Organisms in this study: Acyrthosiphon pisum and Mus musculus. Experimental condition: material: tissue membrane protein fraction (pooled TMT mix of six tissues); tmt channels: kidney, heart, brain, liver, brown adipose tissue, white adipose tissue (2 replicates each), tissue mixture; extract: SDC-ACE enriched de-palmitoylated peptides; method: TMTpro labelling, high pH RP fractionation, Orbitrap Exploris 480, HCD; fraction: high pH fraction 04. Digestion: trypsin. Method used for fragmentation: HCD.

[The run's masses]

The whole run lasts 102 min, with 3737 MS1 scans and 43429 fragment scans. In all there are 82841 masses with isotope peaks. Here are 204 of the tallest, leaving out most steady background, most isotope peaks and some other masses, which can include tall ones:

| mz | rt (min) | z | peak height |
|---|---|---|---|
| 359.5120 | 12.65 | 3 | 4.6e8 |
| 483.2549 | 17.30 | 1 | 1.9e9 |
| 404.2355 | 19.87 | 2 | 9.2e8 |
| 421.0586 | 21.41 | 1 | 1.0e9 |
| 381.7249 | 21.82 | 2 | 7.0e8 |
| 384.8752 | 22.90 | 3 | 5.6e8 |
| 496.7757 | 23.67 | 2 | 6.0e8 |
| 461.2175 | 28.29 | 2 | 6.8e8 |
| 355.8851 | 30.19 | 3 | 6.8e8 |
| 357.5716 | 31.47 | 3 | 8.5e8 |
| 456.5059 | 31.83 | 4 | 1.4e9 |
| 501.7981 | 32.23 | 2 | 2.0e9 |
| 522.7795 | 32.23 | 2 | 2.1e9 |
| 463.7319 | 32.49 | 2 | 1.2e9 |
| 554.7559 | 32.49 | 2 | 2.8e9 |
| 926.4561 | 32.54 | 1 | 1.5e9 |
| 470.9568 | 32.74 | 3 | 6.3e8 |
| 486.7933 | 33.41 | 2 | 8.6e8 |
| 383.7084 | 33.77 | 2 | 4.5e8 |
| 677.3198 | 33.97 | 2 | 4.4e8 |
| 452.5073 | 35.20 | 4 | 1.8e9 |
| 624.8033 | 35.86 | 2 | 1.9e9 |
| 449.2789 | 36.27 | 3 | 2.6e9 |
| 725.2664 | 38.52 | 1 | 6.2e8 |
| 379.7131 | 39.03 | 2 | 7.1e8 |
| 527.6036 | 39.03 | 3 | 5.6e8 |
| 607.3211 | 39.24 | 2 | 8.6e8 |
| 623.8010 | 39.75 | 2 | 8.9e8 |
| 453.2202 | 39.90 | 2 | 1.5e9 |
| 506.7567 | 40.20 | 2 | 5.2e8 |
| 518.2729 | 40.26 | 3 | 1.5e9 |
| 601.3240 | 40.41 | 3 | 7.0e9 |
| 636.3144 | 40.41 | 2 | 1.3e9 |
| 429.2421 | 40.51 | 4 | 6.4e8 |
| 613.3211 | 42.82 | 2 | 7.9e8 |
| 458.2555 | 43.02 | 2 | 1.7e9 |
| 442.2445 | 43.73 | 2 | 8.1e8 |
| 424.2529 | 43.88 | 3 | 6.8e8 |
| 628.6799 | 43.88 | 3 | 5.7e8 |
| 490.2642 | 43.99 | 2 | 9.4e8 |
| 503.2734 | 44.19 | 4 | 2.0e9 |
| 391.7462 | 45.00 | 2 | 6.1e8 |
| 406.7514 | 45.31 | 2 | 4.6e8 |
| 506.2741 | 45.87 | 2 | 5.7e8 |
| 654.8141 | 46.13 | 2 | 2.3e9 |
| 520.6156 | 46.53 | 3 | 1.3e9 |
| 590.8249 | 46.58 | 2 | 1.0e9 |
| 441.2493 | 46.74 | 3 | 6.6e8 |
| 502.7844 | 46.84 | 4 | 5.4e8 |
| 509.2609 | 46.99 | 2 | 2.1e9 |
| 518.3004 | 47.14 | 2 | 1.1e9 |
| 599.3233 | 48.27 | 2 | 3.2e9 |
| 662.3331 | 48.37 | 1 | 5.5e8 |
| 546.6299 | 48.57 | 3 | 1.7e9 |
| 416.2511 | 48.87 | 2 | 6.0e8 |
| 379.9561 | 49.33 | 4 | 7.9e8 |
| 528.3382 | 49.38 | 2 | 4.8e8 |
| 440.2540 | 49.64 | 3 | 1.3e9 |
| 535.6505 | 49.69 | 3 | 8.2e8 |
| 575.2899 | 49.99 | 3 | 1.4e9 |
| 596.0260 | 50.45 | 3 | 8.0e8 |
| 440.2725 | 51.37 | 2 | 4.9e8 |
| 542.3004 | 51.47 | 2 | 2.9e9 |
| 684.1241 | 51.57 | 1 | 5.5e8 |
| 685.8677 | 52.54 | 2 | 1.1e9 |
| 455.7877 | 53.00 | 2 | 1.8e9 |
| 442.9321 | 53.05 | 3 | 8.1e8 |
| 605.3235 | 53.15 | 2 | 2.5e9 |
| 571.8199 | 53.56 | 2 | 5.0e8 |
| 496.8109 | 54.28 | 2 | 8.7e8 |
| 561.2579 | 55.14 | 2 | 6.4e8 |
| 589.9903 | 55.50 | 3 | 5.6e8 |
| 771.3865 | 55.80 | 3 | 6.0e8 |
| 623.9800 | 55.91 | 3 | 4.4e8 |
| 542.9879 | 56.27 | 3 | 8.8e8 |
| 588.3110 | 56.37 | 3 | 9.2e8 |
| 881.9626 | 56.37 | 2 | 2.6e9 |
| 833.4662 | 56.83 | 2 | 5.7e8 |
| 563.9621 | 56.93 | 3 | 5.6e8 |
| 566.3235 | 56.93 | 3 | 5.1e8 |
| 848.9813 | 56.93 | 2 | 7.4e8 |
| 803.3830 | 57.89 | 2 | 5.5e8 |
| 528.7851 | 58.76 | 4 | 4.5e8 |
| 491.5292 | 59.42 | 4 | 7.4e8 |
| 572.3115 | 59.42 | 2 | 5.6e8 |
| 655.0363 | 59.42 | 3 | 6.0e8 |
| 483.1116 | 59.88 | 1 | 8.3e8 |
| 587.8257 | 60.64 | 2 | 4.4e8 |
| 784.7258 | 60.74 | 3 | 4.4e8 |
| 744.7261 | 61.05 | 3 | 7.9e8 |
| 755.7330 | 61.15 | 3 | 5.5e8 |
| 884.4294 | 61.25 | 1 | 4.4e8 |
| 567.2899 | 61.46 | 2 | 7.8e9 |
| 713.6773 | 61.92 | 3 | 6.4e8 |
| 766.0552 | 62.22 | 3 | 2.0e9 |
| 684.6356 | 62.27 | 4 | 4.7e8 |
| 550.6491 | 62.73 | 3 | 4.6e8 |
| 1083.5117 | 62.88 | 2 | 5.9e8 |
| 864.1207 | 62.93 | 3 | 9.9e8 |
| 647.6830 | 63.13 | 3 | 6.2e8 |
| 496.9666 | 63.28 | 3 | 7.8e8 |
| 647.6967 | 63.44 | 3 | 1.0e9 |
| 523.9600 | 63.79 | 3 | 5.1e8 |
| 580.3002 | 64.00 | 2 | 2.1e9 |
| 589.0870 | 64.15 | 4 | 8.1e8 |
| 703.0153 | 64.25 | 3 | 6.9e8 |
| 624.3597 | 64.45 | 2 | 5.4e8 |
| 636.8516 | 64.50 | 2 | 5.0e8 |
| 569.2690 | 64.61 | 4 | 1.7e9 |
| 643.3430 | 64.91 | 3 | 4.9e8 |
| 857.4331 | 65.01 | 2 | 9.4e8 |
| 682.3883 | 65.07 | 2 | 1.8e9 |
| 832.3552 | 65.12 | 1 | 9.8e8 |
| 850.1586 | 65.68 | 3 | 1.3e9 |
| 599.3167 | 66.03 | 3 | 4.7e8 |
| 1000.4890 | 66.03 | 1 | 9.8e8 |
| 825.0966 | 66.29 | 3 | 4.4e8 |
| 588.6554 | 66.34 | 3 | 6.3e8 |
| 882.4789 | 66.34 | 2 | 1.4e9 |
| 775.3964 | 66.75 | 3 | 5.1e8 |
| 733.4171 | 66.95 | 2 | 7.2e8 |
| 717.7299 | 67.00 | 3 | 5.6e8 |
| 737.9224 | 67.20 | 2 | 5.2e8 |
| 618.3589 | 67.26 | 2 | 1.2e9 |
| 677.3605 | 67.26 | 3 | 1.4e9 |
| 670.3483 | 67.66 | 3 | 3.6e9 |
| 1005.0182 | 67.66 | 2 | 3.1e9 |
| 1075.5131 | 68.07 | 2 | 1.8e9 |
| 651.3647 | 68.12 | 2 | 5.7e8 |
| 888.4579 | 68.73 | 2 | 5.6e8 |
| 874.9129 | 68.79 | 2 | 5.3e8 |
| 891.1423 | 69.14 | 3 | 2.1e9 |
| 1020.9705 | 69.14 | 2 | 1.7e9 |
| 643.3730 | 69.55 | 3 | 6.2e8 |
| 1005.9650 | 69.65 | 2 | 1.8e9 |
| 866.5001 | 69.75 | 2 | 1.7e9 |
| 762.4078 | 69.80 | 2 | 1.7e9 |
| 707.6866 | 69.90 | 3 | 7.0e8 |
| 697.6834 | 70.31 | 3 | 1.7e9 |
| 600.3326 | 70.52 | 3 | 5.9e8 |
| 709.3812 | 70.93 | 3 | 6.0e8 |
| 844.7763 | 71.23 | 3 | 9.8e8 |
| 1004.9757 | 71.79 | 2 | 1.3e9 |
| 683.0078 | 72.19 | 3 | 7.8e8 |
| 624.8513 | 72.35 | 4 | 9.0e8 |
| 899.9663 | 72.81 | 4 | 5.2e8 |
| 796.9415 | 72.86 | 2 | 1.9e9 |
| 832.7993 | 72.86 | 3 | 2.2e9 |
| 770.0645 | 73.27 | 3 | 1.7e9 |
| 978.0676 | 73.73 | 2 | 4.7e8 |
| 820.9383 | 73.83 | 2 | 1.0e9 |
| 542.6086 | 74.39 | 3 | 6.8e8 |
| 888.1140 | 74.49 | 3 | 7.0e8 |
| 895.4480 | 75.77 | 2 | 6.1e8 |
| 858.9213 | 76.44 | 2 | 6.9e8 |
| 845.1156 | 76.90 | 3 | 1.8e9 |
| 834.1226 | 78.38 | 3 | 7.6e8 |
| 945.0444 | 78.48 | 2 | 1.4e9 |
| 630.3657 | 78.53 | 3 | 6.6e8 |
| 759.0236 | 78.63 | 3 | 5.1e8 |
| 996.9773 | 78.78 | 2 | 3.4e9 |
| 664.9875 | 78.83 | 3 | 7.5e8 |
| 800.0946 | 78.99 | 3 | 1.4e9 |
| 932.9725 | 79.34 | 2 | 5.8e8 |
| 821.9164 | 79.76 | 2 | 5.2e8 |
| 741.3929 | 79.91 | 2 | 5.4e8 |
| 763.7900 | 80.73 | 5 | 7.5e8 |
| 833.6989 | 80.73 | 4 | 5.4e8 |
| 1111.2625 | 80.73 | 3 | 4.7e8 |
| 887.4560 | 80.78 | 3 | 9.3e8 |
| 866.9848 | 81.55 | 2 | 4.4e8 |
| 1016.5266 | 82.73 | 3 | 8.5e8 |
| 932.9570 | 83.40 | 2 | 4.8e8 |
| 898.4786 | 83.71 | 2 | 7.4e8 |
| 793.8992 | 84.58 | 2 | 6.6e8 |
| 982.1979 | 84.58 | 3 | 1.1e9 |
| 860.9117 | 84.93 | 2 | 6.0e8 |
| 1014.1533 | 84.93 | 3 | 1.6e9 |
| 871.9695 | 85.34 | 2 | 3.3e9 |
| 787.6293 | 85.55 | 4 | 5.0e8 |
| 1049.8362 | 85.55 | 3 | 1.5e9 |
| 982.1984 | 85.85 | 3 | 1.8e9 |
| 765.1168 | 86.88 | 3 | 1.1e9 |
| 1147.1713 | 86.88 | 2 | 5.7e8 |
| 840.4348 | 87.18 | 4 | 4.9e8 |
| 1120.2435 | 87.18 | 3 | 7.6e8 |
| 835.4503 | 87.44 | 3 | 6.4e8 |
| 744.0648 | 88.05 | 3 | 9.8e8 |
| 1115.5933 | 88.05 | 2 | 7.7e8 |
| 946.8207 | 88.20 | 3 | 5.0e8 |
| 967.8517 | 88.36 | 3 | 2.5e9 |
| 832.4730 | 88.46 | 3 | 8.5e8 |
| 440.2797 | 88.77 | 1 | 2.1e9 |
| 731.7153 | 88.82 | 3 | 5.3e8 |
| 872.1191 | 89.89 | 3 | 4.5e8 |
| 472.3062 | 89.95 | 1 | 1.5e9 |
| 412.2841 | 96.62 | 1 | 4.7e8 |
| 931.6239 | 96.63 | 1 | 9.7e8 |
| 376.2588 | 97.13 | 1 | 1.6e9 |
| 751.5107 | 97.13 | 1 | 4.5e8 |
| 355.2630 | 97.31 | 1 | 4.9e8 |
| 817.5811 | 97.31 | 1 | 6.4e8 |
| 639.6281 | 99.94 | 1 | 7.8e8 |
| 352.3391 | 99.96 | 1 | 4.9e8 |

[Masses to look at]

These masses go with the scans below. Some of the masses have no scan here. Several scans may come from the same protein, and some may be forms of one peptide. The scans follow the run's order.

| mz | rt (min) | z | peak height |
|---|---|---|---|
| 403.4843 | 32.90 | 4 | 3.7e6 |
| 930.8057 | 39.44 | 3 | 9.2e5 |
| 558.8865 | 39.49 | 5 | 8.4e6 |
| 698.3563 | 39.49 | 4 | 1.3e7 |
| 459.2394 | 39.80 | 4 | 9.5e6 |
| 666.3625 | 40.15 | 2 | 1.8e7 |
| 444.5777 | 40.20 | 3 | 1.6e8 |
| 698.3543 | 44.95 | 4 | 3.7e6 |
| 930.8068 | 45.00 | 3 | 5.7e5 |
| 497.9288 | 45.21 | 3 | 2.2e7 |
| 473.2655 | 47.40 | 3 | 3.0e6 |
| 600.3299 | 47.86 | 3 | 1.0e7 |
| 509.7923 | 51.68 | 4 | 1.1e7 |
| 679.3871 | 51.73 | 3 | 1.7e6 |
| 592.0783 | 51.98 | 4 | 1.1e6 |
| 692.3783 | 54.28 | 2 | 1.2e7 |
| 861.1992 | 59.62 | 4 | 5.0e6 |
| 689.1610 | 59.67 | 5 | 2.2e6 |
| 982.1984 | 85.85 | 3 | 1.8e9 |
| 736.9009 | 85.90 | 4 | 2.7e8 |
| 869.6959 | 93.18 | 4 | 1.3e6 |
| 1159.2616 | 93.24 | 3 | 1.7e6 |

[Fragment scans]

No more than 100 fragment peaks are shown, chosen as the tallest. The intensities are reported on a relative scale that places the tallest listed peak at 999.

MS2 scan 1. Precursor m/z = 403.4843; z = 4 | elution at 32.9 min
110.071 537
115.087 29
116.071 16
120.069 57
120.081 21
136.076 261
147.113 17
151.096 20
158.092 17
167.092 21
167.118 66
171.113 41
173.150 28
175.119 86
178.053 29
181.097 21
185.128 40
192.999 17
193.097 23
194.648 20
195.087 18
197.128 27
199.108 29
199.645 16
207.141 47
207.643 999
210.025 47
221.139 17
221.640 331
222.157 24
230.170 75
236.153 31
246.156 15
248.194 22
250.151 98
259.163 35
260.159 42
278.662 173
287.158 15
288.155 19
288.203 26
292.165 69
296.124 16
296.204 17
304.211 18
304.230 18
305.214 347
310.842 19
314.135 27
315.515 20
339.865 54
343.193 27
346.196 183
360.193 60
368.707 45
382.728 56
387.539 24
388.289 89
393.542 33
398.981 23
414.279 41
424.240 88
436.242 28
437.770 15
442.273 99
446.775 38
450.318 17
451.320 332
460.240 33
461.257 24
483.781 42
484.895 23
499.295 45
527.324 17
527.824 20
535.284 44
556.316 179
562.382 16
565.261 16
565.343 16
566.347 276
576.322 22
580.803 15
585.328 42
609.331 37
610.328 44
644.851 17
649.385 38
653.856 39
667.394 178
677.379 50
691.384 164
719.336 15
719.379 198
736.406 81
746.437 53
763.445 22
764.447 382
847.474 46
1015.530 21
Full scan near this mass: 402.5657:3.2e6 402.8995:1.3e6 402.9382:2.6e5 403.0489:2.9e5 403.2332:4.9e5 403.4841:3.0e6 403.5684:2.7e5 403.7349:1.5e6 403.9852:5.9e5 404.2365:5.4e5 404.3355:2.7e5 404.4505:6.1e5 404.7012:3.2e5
Proposed peptide: HGGYK(+304.21)PTDK(+304.21)
Match confidence: almost certain
From: Creatine kinase M-type (Ckm, P07310)
Explained peaks: 110.071 is immonium H, 136.076 is immonium Y, 167.092 is a2, 195.087 is b2, 296.124 is internal PTD-18, 305.214 is intact tag, 314.135 is internal PTD, 315.515 is b6^3, 382.728 is y4^2, 387.539 is b8^3, 398.981 is precursor-18^4, 424.240 is b5^2, 451.320 is y1, 566.347 is y2, 580.803 is b8^2, 649.385 is y3-18, 667.394 is y3, 746.437 is y4-18, 764.447 is y4, 847.474 is b5

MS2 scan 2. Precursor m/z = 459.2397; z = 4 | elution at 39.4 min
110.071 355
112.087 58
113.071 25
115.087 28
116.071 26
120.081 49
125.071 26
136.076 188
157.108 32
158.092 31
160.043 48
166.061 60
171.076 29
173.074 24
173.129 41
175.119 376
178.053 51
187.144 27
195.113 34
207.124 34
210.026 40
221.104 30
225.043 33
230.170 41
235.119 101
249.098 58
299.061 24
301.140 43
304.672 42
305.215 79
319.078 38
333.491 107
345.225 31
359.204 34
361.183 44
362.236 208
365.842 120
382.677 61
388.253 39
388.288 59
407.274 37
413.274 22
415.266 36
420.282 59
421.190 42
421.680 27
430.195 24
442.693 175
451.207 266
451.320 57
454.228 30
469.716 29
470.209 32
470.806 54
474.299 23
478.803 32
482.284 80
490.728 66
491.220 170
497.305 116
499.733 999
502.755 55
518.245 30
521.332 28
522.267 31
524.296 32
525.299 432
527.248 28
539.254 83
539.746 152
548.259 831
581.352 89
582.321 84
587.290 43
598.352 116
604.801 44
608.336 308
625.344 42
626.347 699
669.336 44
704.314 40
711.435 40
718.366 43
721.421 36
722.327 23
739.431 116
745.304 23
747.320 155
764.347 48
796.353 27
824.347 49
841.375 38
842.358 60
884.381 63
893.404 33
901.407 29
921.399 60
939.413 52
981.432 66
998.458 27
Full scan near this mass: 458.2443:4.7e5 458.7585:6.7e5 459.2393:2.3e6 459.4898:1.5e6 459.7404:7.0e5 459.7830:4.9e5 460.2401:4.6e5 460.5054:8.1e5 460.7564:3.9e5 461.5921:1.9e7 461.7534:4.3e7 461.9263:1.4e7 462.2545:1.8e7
Proposed peptide: (+304.21)-GYTLPPHC(+57.02)SRGER
Match confidence: almost certain
From: Creatine kinase M-type (Ckm, P07310)
Explained peaks: 110.071 is immonium H, 112.087 is immonium R-17, 136.076 is immonium Y, 157.108 is y1-18, 158.092 is y1-17, 175.119 is y1, 195.113 is internal PP, 207.124 is internal PH-28, 235.119 is internal PH, 301.140 is y7^3, 305.215 is intact tag, 333.491 is y8^3, 361.183 is y3, 362.236 is b1, 365.842 is y9^3, 382.677 is y6^2, 442.693 is y7-17^2, 451.207 is y7^2, 490.728 is y8-18^2, 491.220 is y8-17^2, 497.305 is a2, 499.733 is y8^2, 525.299 is b2, 539.254 is y9-18^2, 539.746 is y9-17^2, 548.259 is y9^2, 587.290 is y5-17, 598.352 is a3, 604.801 is y10^2, 608.336 is b3-18, 626.347 is b3, 711.435 is a4, 721.421 is b4-18, 739.431 is b4, 747.320 is y6-17, 764.347 is y6, 884.381 is y7-17, 901.407 is y7, 981.432 is y8-17, 998.458 is y8

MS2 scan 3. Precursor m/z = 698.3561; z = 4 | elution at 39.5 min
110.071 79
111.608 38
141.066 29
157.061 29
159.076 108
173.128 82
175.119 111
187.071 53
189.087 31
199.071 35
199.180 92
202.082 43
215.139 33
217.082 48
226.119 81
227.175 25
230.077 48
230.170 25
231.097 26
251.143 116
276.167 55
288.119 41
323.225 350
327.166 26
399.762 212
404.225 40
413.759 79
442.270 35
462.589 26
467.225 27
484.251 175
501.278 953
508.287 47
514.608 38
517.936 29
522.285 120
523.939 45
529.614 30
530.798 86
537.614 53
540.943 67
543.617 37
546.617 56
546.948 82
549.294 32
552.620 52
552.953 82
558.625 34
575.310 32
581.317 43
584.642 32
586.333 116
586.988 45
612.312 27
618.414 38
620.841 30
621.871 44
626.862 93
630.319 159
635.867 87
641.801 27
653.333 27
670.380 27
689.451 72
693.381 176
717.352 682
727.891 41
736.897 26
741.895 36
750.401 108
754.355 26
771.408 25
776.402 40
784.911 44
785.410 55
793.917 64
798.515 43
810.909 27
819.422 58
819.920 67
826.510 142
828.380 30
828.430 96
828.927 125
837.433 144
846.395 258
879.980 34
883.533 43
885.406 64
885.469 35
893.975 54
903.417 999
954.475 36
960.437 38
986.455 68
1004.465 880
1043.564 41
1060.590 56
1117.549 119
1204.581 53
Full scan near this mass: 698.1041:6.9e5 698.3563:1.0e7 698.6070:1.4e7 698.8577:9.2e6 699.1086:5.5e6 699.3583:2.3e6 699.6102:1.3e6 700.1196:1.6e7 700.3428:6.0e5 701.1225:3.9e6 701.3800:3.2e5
Proposed peptide: IISAHGC(+57.02)K(+304.21)VDNSSLTGESEPQTR
Match confidence: almost certain
From: Sodium/potassium-transporting ATPase subunit alpha-3 (Atp1a3, Q6PIC6)
Explained peaks: 110.071 is immonium H, 141.066 is internal SA-18, 159.076 is internal SA, 175.119 is y1, 187.071 is internal GE, 189.087 is internal ES-28, 199.071 is internal ES-18, 199.180 is a2, 202.082 is internal NS, 215.139 is internal LT, 217.082 is internal ES, 226.119 is internal PQ, 227.175 is b2, 230.077 is internal DN, 251.143 is y4^2, 276.167 is y2, 288.119 is internal TGE, 327.166 is internal PQT, 404.225 is y3, 462.589 is b10^3, 484.251 is y4-17, 501.278 is y4, 529.614 is b12^3, 558.625 is b13^3, 586.333 is b8^2, 612.312 is y5-18, 626.862 is b9-18^2, 630.319 is y5, 635.867 is b9^2, 693.381 is b10^2, 717.352 is y6, 741.895 is b11-17^2, 750.401 is b11^2, 784.911 is b12-18^2, 785.410 is b12-17^2, 793.917 is b12^2, 828.380 is y7-18, 828.430 is b13-18^2, 828.927 is b13-17^2, 837.433 is b13^2, 846.395 is y7, 885.406 is y8-18, 885.469 is b14-17^2, 893.975 is b14^2, 903.417 is y8, 986.455 is y9-18, 1004.465 is y9, 1117.549 is y10, 1204.581 is y11

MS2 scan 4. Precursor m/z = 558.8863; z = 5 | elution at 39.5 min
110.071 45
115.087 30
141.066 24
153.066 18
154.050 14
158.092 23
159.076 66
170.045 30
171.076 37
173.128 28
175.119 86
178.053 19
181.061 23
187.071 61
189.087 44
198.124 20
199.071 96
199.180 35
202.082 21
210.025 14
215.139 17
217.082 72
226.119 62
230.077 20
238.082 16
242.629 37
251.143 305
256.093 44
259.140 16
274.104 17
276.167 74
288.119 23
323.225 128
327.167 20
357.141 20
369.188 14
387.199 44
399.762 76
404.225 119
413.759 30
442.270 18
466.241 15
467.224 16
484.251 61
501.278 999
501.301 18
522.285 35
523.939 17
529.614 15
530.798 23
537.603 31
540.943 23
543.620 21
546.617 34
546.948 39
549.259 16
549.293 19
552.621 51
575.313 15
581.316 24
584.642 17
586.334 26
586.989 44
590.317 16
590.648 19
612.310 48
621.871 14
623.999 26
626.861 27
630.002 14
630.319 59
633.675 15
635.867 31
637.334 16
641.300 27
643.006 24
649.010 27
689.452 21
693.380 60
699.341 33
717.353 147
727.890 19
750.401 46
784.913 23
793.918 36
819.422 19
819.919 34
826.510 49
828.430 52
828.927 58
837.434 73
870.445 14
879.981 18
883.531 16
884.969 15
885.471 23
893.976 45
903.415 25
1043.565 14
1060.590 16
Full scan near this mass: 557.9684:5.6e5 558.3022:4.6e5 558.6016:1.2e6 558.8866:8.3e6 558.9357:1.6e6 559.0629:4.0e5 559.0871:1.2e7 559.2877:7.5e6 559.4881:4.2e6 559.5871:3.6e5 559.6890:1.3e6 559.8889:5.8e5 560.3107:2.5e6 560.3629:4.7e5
Same neutral mass as scan 3, in a different charge state and at about the same time. Shared peaks include that scan's y1, y2, y3, y4, y4^2, y5, y6 and y8.
Proposed peptide: IISAHGC(+57.02)K(+304.21)VDNSSLTGESEPQTR
Match confidence: almost certain
From: Sodium/potassium-transporting ATPase subunit alpha-3 (Atp1a3, Q6PIC6)
Explained peaks: 110.071 is immonium H, 141.066 is internal SA-18, 158.092 is y1-17, 159.076 is internal SA, 175.119 is y1, 187.071 is internal GE, 189.087 is internal ES-28, 198.124 is internal PQ-28, 199.071 is internal ES-18, 199.180 is a2, 202.082 is internal NS, 215.139 is internal LT, 217.082 is internal ES, 226.119 is internal PQ, 230.077 is internal DN, 242.629 is y4-17^2, 251.143 is y4^2, 256.093 is internal GES-18, 259.140 is y2-17, 274.104 is internal GES, 276.167 is y2, 288.119 is internal TGE, 327.167 is internal PQT, 387.199 is y3-17, 404.225 is y3, 484.251 is y4-17, 501.278 is y4, 529.614 is b12^3, 586.334 is b8^2, 612.310 is y5-18, 626.861 is b9-18^2, 630.002 is b15^3, 630.319 is y5, 635.867 is b9^2, 649.010 is b16^3, 693.380 is b10^2, 699.341 is y6-18, 717.353 is y6, 750.401 is b11^2, 784.913 is b12-18^2, 793.918 is b12^2, 828.430 is b13-18^2, 828.927 is b13-17^2, 837.434 is b13^2, 884.969 is b14-18^2, 885.471 is b14-18^2 M+1, 893.976 is b14^2, 903.415 is y8

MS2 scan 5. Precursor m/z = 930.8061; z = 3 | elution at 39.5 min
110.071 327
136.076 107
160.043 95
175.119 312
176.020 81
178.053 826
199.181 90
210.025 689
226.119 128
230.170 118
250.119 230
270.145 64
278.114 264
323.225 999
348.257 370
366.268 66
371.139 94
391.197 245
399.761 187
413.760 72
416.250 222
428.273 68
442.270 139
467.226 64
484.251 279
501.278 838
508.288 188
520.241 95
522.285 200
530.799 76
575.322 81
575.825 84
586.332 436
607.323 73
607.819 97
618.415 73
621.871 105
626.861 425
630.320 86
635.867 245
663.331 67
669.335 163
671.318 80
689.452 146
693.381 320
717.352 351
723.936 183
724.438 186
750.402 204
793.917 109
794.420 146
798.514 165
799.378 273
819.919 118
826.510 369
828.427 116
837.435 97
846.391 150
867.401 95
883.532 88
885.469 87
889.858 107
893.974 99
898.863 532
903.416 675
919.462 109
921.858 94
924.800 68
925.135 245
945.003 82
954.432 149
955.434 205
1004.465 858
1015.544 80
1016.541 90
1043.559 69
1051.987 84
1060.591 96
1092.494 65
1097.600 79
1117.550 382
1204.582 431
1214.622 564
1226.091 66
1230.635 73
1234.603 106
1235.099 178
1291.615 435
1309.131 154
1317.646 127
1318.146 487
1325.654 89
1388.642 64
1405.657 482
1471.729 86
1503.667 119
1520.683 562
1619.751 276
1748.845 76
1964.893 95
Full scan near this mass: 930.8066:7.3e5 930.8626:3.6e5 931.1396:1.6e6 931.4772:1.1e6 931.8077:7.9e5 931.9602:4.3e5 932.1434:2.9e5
Same neutral mass as scan 3, at another charge and at about the same time. Recurring here: that scan's y4, y5, y6, y7, y8, y9, y10 and y11.
Proposed peptide: IISAHGC(+57.02)K(+304.21)VDNSSLTGESEPQTR
Match confidence: almost certain
From: Sodium/potassium-transporting ATPase subunit alpha-3 (Atp1a3, Q6PIC6)
Explained peaks: 110.071 is immonium H, 175.119 is y1, 199.181 is a2, 226.119 is internal PQ, 484.251 is y4-17, 501.278 is y4, 586.332 is b8^2, 626.861 is b9-18^2, 630.320 is y5, 635.867 is b9^2, 693.381 is b10^2, 717.352 is y6, 750.402 is b11^2, 793.917 is b12^2, 794.420 is b12^2 M+1, 828.427 is b13-18^2, 837.435 is b13^2, 846.391 is y7, 885.469 is b14-17^2, 893.974 is b14^2, 903.416 is y8, 924.800 is precursor-18^3, 925.135 is precursor-17^3, 1004.465 is y9, 1117.550 is y10, 1204.582 is y11, 1291.615 is y12, 1405.657 is y13, 1503.667 is y14-17, 1520.683 is y14, 1619.751 is y15

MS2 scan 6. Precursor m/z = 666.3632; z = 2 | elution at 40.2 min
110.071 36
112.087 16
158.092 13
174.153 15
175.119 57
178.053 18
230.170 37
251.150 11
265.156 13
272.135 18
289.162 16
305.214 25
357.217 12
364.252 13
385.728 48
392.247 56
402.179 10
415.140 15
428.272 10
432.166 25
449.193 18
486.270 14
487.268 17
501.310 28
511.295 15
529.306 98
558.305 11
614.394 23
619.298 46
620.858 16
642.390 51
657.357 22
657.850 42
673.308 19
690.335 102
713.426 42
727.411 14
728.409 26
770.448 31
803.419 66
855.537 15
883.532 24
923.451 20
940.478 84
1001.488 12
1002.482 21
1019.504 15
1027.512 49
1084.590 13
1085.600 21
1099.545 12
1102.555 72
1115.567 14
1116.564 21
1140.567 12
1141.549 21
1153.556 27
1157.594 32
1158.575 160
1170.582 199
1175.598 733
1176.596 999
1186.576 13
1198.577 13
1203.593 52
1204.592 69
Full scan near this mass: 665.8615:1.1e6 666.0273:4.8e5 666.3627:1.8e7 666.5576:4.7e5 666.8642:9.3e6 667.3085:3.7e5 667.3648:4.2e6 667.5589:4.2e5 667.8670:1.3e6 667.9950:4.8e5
Proposed peptide: (+304.21)-SHIAGLC(+57.02)NR
Match confidence: almost certain
From: Sodium/potassium-transporting ATPase subunit alpha-3 (Atp1a3, Q6PIC6)
Explained peaks: 110.071 is immonium H, 112.087 is immonium R-17, 158.092 is y1-17, 175.119 is y1, 272.135 is y2-17, 289.162 is y2, 305.214 is intact tag, 357.217 is b4^2, 364.252 is a1, 385.728 is b5^2, 392.247 is b1, 402.179 is internal AGLC(+57.02), 432.166 is y3-17, 449.193 is y3, 501.310 is a2, 511.295 is b2-18, 529.306 is b2, 614.394 is a3, 619.298 is y5, 642.390 is b3, 657.357 is precursor-18^2, 657.850 is precursor-17^2, 673.308 is y6-17, 690.335 is y6, 713.426 is b4, 770.448 is b5, 803.419 is y7, 855.537 is a6, 883.532 is b6, 923.451 is y8-17, 940.478 is y8

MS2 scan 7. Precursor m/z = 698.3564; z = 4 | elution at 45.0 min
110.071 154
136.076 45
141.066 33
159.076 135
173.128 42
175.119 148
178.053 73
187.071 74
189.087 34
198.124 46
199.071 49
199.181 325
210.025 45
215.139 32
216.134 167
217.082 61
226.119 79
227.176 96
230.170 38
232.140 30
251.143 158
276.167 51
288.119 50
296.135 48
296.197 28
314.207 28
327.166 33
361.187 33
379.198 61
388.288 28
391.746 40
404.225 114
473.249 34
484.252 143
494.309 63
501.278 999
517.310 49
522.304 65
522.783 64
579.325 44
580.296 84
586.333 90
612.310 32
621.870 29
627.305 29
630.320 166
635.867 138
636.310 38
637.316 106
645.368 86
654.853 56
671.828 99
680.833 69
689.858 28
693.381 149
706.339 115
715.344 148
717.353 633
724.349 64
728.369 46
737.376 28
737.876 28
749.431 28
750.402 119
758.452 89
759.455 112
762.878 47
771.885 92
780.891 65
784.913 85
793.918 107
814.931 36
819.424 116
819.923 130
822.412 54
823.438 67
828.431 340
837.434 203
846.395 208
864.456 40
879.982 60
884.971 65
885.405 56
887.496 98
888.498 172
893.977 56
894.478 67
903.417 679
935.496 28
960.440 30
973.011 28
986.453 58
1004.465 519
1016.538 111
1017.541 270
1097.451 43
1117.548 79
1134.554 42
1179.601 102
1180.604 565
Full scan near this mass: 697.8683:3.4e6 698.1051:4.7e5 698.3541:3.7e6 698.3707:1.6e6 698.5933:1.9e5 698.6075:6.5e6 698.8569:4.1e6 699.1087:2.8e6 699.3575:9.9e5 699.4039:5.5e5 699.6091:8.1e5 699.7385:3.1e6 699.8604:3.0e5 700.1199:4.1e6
Same neutral mass as scan 5, in a different charge state, but 5 min later. Recurring here: scan 5's y1, y4, y5, y6, y7, y8, y9 and y10.
Proposed peptide: IISAHGC(+57.02)K(+304.21)VDNSSLTGESEPQTR
Match confidence: almost certain
From: Sodium/potassium-transporting ATPase subunit alpha-3 (Atp1a3, Q6PIC6)
Explained peaks: 110.071 is immonium H, 141.066 is internal SA-18, 159.076 is internal SA, 175.119 is y1, 187.071 is internal GE, 189.087 is internal ES-28, 198.124 is internal PQ-28, 199.071 is internal ES-18, 199.181 is a2, 215.139 is internal LT, 217.082 is internal ES, 226.119 is internal PQ, 227.176 is b2, 251.143 is y4^2, 276.167 is y2, 288.119 is internal TGE, 296.135 is internal SAH, 296.197 is b3-18, 314.207 is b3, 327.166 is internal PQT, 404.225 is y3, 484.252 is y4-17, 494.309 is a5, 501.278 is y4, 522.304 is b5, 579.325 is b6, 586.333 is b8^2, 612.310 is y5-18, 630.320 is y5, 635.867 is b9^2, 693.381 is b10^2, 717.353 is y6, 749.431 is internal GC(+57.02)K(+304.21)V, 750.402 is b11^2, 784.913 is b12-18^2, 793.918 is b12^2, 828.431 is b13-18^2, 837.434 is b13^2, 846.395 is y7, 884.971 is b14-18^2, 885.405 is y8-18, 893.977 is b14^2, 894.478 is b14^2 M+1, 903.417 is y8, 935.496 is b15-18^2, 973.011 is b16^2, 986.453 is y9-18, 1004.465 is y9, 1117.548 is y10

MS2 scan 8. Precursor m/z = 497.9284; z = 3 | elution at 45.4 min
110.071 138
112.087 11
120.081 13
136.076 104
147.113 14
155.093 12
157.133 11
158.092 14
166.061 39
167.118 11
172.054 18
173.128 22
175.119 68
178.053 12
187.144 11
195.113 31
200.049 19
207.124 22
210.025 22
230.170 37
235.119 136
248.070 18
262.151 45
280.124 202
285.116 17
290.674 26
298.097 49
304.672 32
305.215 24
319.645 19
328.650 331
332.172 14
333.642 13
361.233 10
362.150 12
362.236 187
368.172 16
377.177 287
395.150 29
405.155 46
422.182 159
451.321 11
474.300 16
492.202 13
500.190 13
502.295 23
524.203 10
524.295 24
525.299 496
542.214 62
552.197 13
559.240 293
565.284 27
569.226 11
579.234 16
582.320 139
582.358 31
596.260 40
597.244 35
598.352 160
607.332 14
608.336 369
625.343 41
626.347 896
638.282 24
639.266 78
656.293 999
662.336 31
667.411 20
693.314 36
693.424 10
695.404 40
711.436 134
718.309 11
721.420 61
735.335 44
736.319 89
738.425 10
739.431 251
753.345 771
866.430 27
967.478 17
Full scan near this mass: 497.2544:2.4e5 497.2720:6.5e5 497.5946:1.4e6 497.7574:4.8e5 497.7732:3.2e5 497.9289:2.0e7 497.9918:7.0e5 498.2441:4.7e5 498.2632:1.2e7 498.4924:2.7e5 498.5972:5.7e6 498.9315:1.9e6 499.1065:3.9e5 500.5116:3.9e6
Against scan 2, this peptide measures about 342.17 Da lighter. The peaks in common include that scan's b1, b2, b3, b4 and y1. Shifted by that mass, divided by the ion's charge: that scan's y6 to 422.182 (y3 here), y7 to 559.240 (y4 here), y7^2 to 280.124 (y4^2 here), y8 to 656.293 (y5 here), y8^2 to 328.650 (y5^2 here).
Proposed peptide: (+304.21)-GYTLPPHC(+57.02)SR
Match confidence: almost certain
From: Creatine kinase M-type (Ckm, P07310)
Explained peaks: 110.071 is immonium H, 112.087 is immonium R-17, 136.076 is immonium Y, 158.092 is y1-17, 167.118 is internal PP-28, 175.119 is y1, 195.113 is internal PP, 207.124 is internal PH-28, 235.119 is internal PH, 248.070 is internal C(+57.02)S, 262.151 is y2, 280.124 is y4^2, 298.097 is internal HC(+57.02), 305.215 is intact tag, 319.645 is y5-18^2, 328.650 is y5^2, 332.172 is internal PPH, 362.236 is b1, 368.172 is y6-18^2, 377.177 is y6^2, 395.150 is internal PHC(+57.02), 405.155 is y3-17, 422.182 is y3, 492.202 is internal PPHC(+57.02), 525.299 is b2, 542.214 is y4-17, 559.240 is y4, 579.234 is internal PPHC(+57.02)S, 598.352 is a3, 608.336 is b3-18, 626.347 is b3, 638.282 is y5-18, 639.266 is y5-17, 656.293 is y5, 711.436 is a4, 721.420 is b4-18, 735.335 is y6-18, 736.319 is y6-17, 739.431 is b4, 753.345 is y6, 866.430 is y7, 967.478 is y8

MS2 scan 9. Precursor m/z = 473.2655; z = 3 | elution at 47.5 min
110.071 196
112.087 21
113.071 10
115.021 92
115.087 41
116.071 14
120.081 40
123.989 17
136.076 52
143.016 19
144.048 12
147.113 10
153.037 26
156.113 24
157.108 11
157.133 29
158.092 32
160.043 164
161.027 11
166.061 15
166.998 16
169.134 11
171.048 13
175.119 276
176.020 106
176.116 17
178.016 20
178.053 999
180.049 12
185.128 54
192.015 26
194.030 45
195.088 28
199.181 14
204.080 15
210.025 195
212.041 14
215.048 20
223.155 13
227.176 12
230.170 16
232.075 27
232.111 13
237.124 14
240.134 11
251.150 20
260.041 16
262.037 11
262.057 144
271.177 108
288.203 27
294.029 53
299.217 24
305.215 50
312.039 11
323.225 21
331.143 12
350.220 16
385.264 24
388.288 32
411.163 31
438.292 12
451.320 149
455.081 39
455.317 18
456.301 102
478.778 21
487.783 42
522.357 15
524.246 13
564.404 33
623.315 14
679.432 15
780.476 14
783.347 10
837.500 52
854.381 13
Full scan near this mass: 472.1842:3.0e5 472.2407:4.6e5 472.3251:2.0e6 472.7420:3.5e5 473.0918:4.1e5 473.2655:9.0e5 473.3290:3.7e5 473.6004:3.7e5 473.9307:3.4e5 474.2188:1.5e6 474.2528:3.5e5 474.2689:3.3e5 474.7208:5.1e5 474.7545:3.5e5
Proposed peptide: AC(+57.02)VIHGTDLK(+304.21)
Match confidence: highly likely
From: Sodium/potassium-transporting ATPase subunit alpha-3 (Atp1a3, Q6PIC6)
Explained peaks: 110.071 is immonium H, 204.080 is a2, 232.075 is b2, 305.215 is intact tag, 331.143 is b3, 451.320 is y1, 478.778 is y6-18^2, 487.783 is y6^2, 564.404 is y2, 679.432 is y3, 780.476 is y4, 837.500 is y5, 854.381 is b8

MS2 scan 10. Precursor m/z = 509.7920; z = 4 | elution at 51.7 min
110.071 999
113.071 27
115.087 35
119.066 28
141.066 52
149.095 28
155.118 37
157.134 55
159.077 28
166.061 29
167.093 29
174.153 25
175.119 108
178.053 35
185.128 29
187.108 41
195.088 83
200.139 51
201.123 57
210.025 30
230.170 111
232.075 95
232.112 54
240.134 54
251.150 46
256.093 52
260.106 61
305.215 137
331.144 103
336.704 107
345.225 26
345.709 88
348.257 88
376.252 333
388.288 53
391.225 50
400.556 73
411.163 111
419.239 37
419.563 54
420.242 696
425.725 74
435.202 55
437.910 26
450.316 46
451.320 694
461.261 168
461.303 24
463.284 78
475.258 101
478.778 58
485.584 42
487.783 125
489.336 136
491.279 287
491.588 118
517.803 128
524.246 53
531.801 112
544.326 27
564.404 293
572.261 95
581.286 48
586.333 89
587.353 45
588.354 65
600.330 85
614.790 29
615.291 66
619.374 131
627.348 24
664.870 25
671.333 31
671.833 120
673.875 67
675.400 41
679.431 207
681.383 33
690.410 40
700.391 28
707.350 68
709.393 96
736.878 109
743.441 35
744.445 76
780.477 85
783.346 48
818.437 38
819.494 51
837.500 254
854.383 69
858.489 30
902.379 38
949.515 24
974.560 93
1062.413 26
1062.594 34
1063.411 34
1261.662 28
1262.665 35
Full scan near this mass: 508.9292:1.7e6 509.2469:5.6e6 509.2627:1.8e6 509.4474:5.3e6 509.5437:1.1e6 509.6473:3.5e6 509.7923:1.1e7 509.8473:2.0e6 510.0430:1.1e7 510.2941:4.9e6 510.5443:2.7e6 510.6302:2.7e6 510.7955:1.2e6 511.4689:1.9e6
Relative to scan 9, this peptide measures about 618.36 Da heavier. The peaks in common include that scan's y1, y2, y3, y4, y5 and y6^2. Shifted by that mass: scan 9's b3 to 949.515 (b6 here).
Proposed peptide: DAK(+304.21)AC(+57.02)VIHGTDLK(+304.21)
Match confidence: almost certain
From: Sodium/potassium-transporting ATPase subunit alpha-3 (Atp1a3, Q6PIC6)
Explained peaks: 110.071 is immonium H, 159.077 is a2, 167.093 is internal HG-28, 195.088 is internal HG, 232.075 is internal AC(+57.02), 232.112 is internal C(+57.02)V-28, 251.150 is internal IH, 260.106 is internal C(+57.02)V, 305.215 is intact tag, 331.144 is internal AC(+57.02)V, 336.704 is b4-18^2, 345.709 is b4^2, 400.556 is b8^3, 411.163 is internal HGTD, 419.563 is b9^3, 425.725 is b5^2, 451.320 is y1, 475.258 is b6^2, 478.778 is y6-18^2, 487.783 is y6^2, 491.588 is b11^3, 531.801 is b7^2, 544.326 is y7^2, 564.404 is y2, 600.330 is b8^2, 619.374 is b3, 664.870 is y9-18^2, 673.875 is y9^2, 679.431 is y3, 690.410 is b4, 700.391 is y10-18^2, 709.393 is y10^2, 736.878 is b11^2, 780.477 is y4, 819.494 is y5-18, 837.500 is y5, 949.515 is b6, 974.560 is y6, 1062.594 is b7

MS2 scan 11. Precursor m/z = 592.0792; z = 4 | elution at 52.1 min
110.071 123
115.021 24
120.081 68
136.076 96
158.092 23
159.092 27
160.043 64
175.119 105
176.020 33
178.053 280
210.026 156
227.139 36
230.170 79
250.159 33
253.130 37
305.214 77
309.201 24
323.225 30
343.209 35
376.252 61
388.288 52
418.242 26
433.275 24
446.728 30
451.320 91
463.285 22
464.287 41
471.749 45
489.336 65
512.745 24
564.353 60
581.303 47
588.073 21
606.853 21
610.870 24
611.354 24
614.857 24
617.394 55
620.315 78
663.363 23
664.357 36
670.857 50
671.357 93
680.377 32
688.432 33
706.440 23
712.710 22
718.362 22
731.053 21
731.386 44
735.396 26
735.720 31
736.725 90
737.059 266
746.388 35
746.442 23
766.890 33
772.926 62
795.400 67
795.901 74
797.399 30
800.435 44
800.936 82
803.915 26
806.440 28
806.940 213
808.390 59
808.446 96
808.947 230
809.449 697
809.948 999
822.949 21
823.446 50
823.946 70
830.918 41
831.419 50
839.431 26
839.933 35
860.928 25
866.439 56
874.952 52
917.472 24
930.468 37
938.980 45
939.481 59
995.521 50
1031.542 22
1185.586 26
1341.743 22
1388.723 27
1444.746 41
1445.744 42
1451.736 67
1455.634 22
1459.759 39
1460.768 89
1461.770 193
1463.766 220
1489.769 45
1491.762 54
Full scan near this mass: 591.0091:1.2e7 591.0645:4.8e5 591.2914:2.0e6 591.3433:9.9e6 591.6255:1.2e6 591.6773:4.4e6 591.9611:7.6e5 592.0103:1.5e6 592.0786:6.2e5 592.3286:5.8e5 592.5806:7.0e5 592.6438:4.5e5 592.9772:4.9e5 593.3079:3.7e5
Proposed peptide: (+304.21)-ALQAAGPGRPAEGAWERPAR
Match confidence: almost certain
From: C2orf72-like C-terminal domain-containing protein (2810459M11Rik, B7ZMV2)
Explained peaks: 158.092 is y1-17, 159.092 is immonium W, 175.119 is y1, 250.159 is y4^2, 305.214 is intact tag, 343.209 is y3, 376.252 is b1, 471.749 is y8^2, 489.336 is b2, 617.394 is b3, 620.315 is y11^2, 688.432 is b4, 718.362 is y13-17^2, 766.890 is y14-17^2, 795.400 is y15-17^2, 795.901 is y15-17^2 M+1, 797.399 is y6-17, 803.915 is y15^2, 830.918 is y16-17^2, 831.419 is y16-17^2 M+1, 839.431 is y16^2, 839.933 is y16^2 M+1, 866.439 is y17-17^2, 874.952 is y17^2, 930.468 is y18-17^2, 938.980 is y18^2, 939.481 is y18^2 M+1, 995.521 is y19^2

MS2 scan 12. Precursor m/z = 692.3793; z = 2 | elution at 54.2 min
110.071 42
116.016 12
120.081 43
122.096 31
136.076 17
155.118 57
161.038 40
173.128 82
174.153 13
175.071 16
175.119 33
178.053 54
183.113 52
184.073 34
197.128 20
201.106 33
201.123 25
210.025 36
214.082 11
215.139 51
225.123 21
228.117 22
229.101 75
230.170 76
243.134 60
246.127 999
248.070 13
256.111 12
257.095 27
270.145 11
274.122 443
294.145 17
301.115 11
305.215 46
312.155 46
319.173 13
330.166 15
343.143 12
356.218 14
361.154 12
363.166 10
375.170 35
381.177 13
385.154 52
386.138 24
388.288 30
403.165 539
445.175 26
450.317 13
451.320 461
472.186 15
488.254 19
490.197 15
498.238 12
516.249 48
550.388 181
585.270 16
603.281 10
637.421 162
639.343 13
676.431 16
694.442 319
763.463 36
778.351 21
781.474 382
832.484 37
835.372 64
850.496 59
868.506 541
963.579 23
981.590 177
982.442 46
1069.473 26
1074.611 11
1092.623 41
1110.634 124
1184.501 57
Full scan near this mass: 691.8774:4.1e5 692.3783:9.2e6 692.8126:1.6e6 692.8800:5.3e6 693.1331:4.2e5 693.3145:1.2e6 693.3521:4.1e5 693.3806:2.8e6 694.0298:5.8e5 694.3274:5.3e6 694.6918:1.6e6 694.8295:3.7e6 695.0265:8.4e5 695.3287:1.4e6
Proposed peptide: C(+57.02)IELSSGSVK(+304.21)
Match confidence: almost certain
From: Sodium/potassium-transporting ATPase subunit alpha-3 (Atp1a3, Q6PIC6)
Explained peaks: 173.128 is internal LS-28, 175.071 is internal SS, 183.113 is internal LS-18, 201.123 is internal LS, 215.139 is internal IE-28, 225.123 is internal IE-18, 243.134 is internal IE, 246.127 is a2, 256.111 is b2-18, 274.122 is b2, 305.215 is intact tag, 312.155 is internal ELS-18, 330.166 is internal ELS, 356.218 is internal IEL, 375.170 is a3, 385.154 is b3-18, 403.165 is b3, 451.320 is y1, 488.254 is a4, 498.238 is b4-18, 516.249 is b4, 550.388 is y2, 585.270 is b5-18, 603.281 is b5, 637.421 is y3, 676.431 is y4-18, 694.442 is y4, 763.463 is y5-18, 781.474 is y5, 850.496 is y6-18, 868.506 is y6, 963.579 is y7-18, 981.590 is y7, 1092.623 is y8-18, 1110.634 is y8

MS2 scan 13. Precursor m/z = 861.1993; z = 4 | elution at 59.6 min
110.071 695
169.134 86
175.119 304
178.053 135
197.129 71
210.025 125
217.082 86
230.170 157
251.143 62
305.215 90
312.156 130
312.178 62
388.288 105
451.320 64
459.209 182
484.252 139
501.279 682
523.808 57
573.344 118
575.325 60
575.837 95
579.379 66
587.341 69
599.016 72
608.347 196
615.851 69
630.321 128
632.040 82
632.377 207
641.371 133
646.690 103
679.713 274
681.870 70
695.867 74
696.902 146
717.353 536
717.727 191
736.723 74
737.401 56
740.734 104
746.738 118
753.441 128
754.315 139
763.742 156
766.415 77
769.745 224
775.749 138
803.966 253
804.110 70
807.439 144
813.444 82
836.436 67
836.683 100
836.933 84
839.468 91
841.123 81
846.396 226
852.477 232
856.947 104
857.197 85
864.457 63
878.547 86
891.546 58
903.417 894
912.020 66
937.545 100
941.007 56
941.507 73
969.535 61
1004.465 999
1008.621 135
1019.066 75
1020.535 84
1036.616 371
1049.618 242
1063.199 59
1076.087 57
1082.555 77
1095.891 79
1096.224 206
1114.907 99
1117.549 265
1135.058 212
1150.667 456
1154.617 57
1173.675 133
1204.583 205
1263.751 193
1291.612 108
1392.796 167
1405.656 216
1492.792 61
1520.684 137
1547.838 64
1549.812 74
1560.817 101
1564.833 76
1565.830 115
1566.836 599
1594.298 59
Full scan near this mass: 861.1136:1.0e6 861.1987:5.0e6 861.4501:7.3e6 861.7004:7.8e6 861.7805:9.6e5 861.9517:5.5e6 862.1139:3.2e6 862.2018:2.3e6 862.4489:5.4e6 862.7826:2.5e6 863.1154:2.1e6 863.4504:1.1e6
Relative to scan 7, the neutral mass is about 651.37 Da heavier. Recurring here: that scan's y4, y4^2, y5, y6, y7, y8, y9 and y10. Shifted by that mass, divided by the ion's charge: that scan's b2 to 878.547 (b8 here), b5 to 1173.675 (b11 here), b8^2 to 912.020 (b14^2 here), b10^2 to 1019.066 (b16^2 here), b11^2 to 1076.087 (b17^2 here).
Proposed peptide: VPADLRIISAHGC(+57.02)K(+304.21)VDNSSLTGESEPQTR
Match confidence: almost certain
From: Sodium/potassium-transporting ATPase subunit alpha-3 (Atp1a3, Q6PIC6)
Explained peaks: 110.071 is immonium H, 169.134 is a2, 175.119 is y1, 197.129 is b2, 217.082 is internal ES, 251.143 is y4^2, 305.215 is intact tag, 484.252 is y4-17, 501.279 is y4, 587.341 is b11^2, 608.347 is b14^3, 615.851 is b12^2, 630.321 is y5, 641.371 is b15^3, 679.713 is b16^3, 695.867 is b13^2, 717.353 is y6, 717.727 is b17^3, 746.738 is b18^3, 775.749 is b19^3, 807.439 is internal C(+57.02)K(+304.21)VD, 813.444 is b20^3, 836.436 is y28^4, 836.683 is y28^4 M+1, 836.933 is y28^4 M+2, 846.396 is y7, 856.947 is precursor-17^4, 857.197 is precursor-17^4 M+1, 878.547 is b8, 903.417 is y8, 912.020 is b14^2, 1004.465 is y9, 1008.621 is a10, 1019.066 is b16^2, 1020.535 is y25^3, 1036.616 is b10, 1076.087 is b17^2, 1082.555 is y27^3, 1114.907 is y28^3, 1117.549 is y10, 1135.058 is y18^2, 1154.617 is b19-17^2, 1173.675 is b11, 1204.583 is y11, 1291.612 is y12, 1405.656 is y13, 1520.684 is y14

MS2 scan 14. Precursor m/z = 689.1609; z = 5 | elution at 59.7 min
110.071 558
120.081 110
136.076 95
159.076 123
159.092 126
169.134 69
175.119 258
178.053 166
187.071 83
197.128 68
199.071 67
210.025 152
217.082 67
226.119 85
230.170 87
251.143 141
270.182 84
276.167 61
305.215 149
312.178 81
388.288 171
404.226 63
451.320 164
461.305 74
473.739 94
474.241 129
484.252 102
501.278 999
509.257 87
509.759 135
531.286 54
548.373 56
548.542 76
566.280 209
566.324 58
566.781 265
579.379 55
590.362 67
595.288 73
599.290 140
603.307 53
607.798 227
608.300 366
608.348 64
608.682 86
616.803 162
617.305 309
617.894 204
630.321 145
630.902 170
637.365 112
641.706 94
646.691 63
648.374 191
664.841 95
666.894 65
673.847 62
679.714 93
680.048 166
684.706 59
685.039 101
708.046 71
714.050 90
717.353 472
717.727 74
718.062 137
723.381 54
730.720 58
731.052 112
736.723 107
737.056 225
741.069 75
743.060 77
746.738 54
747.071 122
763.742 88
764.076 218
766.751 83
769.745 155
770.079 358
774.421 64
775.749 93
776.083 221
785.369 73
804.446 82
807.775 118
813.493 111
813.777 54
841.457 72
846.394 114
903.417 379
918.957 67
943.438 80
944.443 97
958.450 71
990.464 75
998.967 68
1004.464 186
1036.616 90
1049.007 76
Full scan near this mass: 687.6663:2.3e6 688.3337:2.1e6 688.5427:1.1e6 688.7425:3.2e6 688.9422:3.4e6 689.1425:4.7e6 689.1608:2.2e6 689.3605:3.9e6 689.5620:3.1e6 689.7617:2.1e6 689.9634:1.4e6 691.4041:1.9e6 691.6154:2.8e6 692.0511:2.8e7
The same neutral mass as scan 13, in a different charge state and at about the same time. Shared peaks include that scan's y1, y4, y4^2, y5, y6, y7, y8 and y9.
Proposed peptide: VPADLRIISAHGC(+57.02)K(+304.21)VDNSSLTGESEPQTR
Match confidence: almost certain
From: Sodium/potassium-transporting ATPase subunit alpha-3 (Atp1a3, Q6PIC6)
Explained peaks: 110.071 is immonium H, 169.134 is a2, 175.119 is y1, 197.128 is b2, 251.143 is y4^2, 276.167 is y2, 305.215 is intact tag, 404.226 is y3, 484.252 is y4-17, 501.278 is y4, 608.348 is b14^3, 608.682 is b14^3 M+1, 630.321 is y5, 679.714 is b16^3, 680.048 is b16^3 M+1, 717.353 is y6, 717.727 is b17^3, 718.062 is b17^3 M+1, 746.738 is b18^3, 747.071 is b18^3 M+1, 775.749 is b19^3, 776.083 is b19^3 M+1, 846.394 is y7, 903.417 is y8, 1004.464 is y9, 1036.616 is b10

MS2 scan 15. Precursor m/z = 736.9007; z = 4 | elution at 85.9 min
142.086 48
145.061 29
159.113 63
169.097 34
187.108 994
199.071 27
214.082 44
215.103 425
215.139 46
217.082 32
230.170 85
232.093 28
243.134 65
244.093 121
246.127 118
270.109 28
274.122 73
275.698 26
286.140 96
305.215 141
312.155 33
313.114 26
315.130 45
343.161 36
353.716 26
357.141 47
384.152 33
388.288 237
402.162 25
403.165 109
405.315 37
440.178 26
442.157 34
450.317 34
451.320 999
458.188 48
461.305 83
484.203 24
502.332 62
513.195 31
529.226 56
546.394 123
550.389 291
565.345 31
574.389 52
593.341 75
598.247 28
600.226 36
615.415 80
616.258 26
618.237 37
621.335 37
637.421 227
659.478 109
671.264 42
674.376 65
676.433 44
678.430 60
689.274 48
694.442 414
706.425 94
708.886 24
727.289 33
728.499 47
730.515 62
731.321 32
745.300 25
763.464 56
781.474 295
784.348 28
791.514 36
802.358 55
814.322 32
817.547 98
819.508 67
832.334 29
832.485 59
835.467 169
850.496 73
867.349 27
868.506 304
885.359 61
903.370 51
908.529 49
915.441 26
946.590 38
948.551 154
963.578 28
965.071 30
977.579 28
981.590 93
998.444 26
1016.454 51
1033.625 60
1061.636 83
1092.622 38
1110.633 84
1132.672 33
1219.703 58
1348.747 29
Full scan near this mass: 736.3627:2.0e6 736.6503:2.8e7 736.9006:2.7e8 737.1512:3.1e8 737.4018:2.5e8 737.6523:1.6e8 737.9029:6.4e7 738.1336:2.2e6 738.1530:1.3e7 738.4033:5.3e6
Against scan 12, this peptide measures about 1560.83 Da heavier. Recurring here: scan 12's y1, y2, y3, y4, y5, y6, y7 and y8.
Proposed peptide: DVAGDASESALLK(+304.21)C(+57.02)IELSSGSVK(+304.21)
Match confidence: almost certain
From: Sodium/potassium-transporting ATPase subunit alpha-3 (Atp1a3, Q6PIC6)
Explained peaks: 145.061 is internal SG, 187.108 is a2, 199.071 is internal SE-18, 214.082 is internal SSG-18, 215.103 is b2, 215.139 is internal IE-28, 217.082 is internal SE, 232.093 is internal SSG, 243.134 is internal IE, 244.093 is internal AGD, 246.127 is internal C(+57.02)I-28, 274.122 is internal C(+57.02)I, 275.698 is y2^2, 286.140 is b3, 305.215 is intact tag, 315.130 is internal AGDA, 343.161 is b4, 403.165 is internal C(+57.02)IE, 440.178 is b5-18, 451.320 is y1, 458.188 is b5, 529.226 is b6, 546.394 is internal LK(+304.21), 550.389 is y2, 565.345 is internal K(+304.21)C(+57.02)-28, 593.341 is internal K(+304.21)C(+57.02), 598.247 is b7-18, 616.258 is b7, 637.421 is y3, 659.478 is internal LLK(+304.21), 676.433 is y4-18, 694.442 is y4, 706.425 is internal LK(+304.21)C(+57.02), 727.289 is b8-18, 730.515 is internal ALLK(+304.21), 745.300 is b8, 763.464 is y5-18, 781.474 is y5, 814.322 is b9-18, 819.508 is internal LLK(+304.21)C(+57.02), 832.334 is b9, 835.467 is internal K(+304.21)C(+57.02)IE, 850.496 is y6-18, 868.506 is y6, 885.359 is b10-18, 903.370 is b10, 908.529 is y11^2, 963.578 is y7-18, 965.071 is y12^2, 981.590 is y7, 998.444 is b11-18, 1016.454 is b11, 1092.622 is y8-18, 1110.633 is y8

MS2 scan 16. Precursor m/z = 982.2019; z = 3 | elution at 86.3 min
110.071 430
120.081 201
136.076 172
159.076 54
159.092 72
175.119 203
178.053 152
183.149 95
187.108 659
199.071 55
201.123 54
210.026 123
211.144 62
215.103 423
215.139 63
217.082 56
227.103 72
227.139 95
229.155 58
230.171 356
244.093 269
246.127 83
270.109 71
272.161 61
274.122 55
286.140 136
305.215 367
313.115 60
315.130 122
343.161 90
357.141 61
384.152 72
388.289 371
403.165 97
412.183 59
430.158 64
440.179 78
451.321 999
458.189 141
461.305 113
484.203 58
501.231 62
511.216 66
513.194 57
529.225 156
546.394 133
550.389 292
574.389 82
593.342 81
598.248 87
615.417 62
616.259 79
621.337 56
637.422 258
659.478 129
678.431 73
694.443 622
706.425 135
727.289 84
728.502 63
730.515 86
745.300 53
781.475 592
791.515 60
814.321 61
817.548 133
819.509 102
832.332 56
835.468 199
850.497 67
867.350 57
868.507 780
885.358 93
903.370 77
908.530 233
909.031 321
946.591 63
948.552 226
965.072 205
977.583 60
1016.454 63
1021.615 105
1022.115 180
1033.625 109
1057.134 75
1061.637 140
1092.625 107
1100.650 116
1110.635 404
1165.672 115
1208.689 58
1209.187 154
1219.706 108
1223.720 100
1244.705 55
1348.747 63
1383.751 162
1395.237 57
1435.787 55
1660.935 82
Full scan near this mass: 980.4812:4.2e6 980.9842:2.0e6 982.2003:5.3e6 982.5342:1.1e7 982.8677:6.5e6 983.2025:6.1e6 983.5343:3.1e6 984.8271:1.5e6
The same neutral mass as scan 15, at another charge and at about the same time. The peaks in common include scan 15's y2, y3, y4, y5, y6, y8, y11^2 and y12^2.
Proposed peptide: DVAGDASESALLK(+304.21)C(+57.02)IELSSGSVK(+304.21)
Match confidence: almost certain
From: Sodium/potassium-transporting ATPase subunit alpha-3 (Atp1a3, Q6PIC6)
Explained peaks: 159.076 is internal AS, 187.108 is a2, 199.071 is internal SE-18, 201.123 is internal LS, 215.103 is b2, 217.082 is internal SE, 244.093 is internal AGD, 246.127 is internal C(+57.02)I-28, 272.161 is internal SAL, 274.122 is internal C(+57.02)I, 286.140 is b3, 305.215 is intact tag, 315.130 is internal AGDA, 343.161 is b4, 403.165 is internal C(+57.02)IE, 440.179 is b5-18, 451.321 is y1, 458.189 is b5, 501.231 is a6, 511.216 is b6-18, 529.225 is b6, 546.394 is internal LK(+304.21), 550.389 is y2, 593.342 is internal K(+304.21)C(+57.02), 598.248 is b7-18, 616.259 is b7, 637.422 is y3, 659.478 is internal LLK(+304.21), 694.443 is y4, 706.425 is internal LK(+304.21)C(+57.02), 727.289 is b8-18, 730.515 is internal ALLK(+304.21), 745.300 is b8, 781.475 is y5, 814.321 is b9-18, 819.509 is internal LLK(+304.21)C(+57.02), 832.332 is b9, 835.468 is internal K(+304.21)C(+57.02)IE, 850.497 is y6-18, 868.507 is y6, 885.358 is b10-18, 903.370 is b10, 908.530 is y11^2, 909.031 is y11^2 M+1, 965.072 is y12^2, 1016.454 is b11, 1021.615 is y13^2, 1022.115 is y13^2 M+1, 1057.134 is y14^2, 1092.625 is y8-18, 1100.650 is y15^2, 1110.635 is y8, 1208.689 is y17^2, 1209.187 is y17^2 M+1, 1223.720 is y9, 1383.751 is y10

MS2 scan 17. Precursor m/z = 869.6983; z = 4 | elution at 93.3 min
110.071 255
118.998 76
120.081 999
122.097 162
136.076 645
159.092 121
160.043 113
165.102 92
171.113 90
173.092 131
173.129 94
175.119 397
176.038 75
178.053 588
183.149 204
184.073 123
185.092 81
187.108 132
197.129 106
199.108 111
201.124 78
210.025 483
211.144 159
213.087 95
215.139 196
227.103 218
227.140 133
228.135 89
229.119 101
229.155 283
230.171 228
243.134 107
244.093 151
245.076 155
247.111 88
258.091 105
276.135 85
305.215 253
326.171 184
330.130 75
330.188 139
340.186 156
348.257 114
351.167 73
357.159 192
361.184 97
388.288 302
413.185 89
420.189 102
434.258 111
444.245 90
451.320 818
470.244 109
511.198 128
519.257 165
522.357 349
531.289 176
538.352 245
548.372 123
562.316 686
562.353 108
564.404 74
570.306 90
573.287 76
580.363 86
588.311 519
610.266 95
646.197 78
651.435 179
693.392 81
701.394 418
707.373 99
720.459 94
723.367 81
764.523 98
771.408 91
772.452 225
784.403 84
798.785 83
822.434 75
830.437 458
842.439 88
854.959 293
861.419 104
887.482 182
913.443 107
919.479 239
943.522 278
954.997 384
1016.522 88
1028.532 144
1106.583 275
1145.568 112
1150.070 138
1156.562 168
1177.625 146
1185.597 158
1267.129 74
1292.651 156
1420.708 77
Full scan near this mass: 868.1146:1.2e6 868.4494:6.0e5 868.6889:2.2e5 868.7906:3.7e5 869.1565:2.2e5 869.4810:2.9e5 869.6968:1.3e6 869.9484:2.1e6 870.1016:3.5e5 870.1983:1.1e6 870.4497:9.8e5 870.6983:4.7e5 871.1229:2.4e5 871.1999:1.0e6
Proposed peptide: (+304.21)-EQPLDEEMK(+304.21)EAFQN(+0.98)AYLELGGLGER
Match confidence: highly likely
From: Sodium/potassium-transporting ATPase subunit alpha-3 (Atp1a3, Q6PIC6)
Explained peaks: 120.081 is immonium F, 136.076 is immonium Y, 171.113 is internal LG, 175.119 is y1, 183.149 is internal PL-28, 201.124 is internal LD-28, 211.144 is internal PL, 215.139 is internal LE-28, 228.135 is internal LGG, 229.119 is internal LD, 243.134 is internal LE, 244.093 is internal QN(+0.98), 245.076 is internal DE, 276.135 is internal FQ, 305.215 is intact tag, 326.171 is internal PLD, 361.184 is y3, 434.258 is b1, 531.289 is y5, 562.316 is b2, 562.353 is internal K(+304.21)E, 588.311 is y6, 693.392 is internal EMK(+304.21), 701.394 is y7, 772.452 is b4, 822.434 is internal EEMK(+304.21), 830.437 is y8, 854.959 is b9^2, 887.482 is b5, 919.479 is b10^2, 943.522 is y9, 954.997 is b11^2, 1016.522 is b6, 1028.532 is b12^2, 1106.583 is y10, 1145.568 is b7, 1150.070 is b14^2, 1177.625 is y11, 1185.597 is b15^2, 1267.129 is b16^2, 1292.651 is y12, 1420.708 is y13

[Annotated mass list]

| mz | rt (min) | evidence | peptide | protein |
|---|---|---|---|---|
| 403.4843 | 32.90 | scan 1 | HGGYK(+304.21)PTDK(+304.21) | Ckm |
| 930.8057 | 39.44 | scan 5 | IISAHGC(+57.02)K(+304.21)VDNSSLTGESEPQTR | Atp1a3 |
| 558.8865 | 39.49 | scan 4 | IISAHGC(+57.02)K(+304.21)VDNSSLTGESEPQTR | Atp1a3 |
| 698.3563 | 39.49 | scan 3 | IISAHGC(+57.02)K(+304.21)VDNSSLTGESEPQTR | Atp1a3 |
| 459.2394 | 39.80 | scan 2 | (+304.21)-GYTLPPHC(+57.02)SRGER | Ckm |
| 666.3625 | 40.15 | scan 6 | (+304.21)-SHIAGLC(+57.02)NR | Atp1a3 |
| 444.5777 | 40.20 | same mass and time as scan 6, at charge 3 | (+304.21)-SHIAGLC(+57.02)NR | Atp1a3 |
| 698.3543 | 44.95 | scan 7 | IISAHGC(+57.02)K(+304.21)VDNSSLTGESEPQTR | Atp1a3 |
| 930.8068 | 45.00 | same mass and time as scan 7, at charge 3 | IISAHGC(+57.02)K(+304.21)VDNSSLTGESEPQTR | Atp1a3 |
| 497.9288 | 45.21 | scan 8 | (+304.21)-GYTLPPHC(+57.02)SR | Ckm |
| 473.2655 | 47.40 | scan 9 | AC(+57.02)VIHGTDLK(+304.21) | Atp1a3 |
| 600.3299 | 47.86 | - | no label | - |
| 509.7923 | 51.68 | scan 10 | DAK(+304.21)AC(+57.02)VIHGTDLK(+304.21) | Atp1a3 |
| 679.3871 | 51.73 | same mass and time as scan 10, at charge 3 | DAK(+304.21)AC(+57.02)VIHGTDLK(+304.21) | Atp1a3 |
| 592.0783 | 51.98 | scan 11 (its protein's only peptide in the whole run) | (+304.21)-ALQAAGPGRPAEGAWERPAR | C2orf72-like C-terminal domain-containing protein (B7ZMV2) (rests on one peptide) |
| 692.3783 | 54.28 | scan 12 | C(+57.02)IELSSGSVK(+304.21) | Atp1a3 |
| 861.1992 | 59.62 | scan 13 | VPADLRIISAHGC(+57.02)K(+304.21)VDNSSLTGESEPQTR | Atp1a3 |
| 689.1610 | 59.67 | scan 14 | VPADLRIISAHGC(+57.02)K(+304.21)VDNSSLTGESEPQTR | Atp1a3 |
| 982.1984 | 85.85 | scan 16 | DVAGDASESALLK(+304.21)C(+57.02)IELSSGSVK(+304.21) | Atp1a3 |
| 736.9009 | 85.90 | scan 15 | DVAGDASESALLK(+304.21)C(+57.02)IELSSGSVK(+304.21) | Atp1a3 |
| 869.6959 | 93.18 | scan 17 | (+304.21)-EQPLDEEMK(+304.21)EAFQN(+0.98)AYLELGGLGER | Atp1a3 |
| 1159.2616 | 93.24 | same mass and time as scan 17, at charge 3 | (+304.21)-EQPLDEEMK(+304.21)EAFQN(+0.98)AYLELGGLGER | Atp1a3 |

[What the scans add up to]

- Scans 1, 2 and 8: 3 peptides of Creatine kinase M-type (Ckm, P07310). These scans cover residues 97-105 and 139-151 of its 381 residues.
- Scans 3, 4, 5, 6, 7, 9, 10, 12, 13, 14, 15, 16 and 17: 8 peptides of Sodium/potassium-transporting ATPase subunit alpha-3 (Atp1a3, Q6PIC6). These scans cover residues 189-217, 412-420, 436-458, 517-541 and 649-661 of its 1013 residues.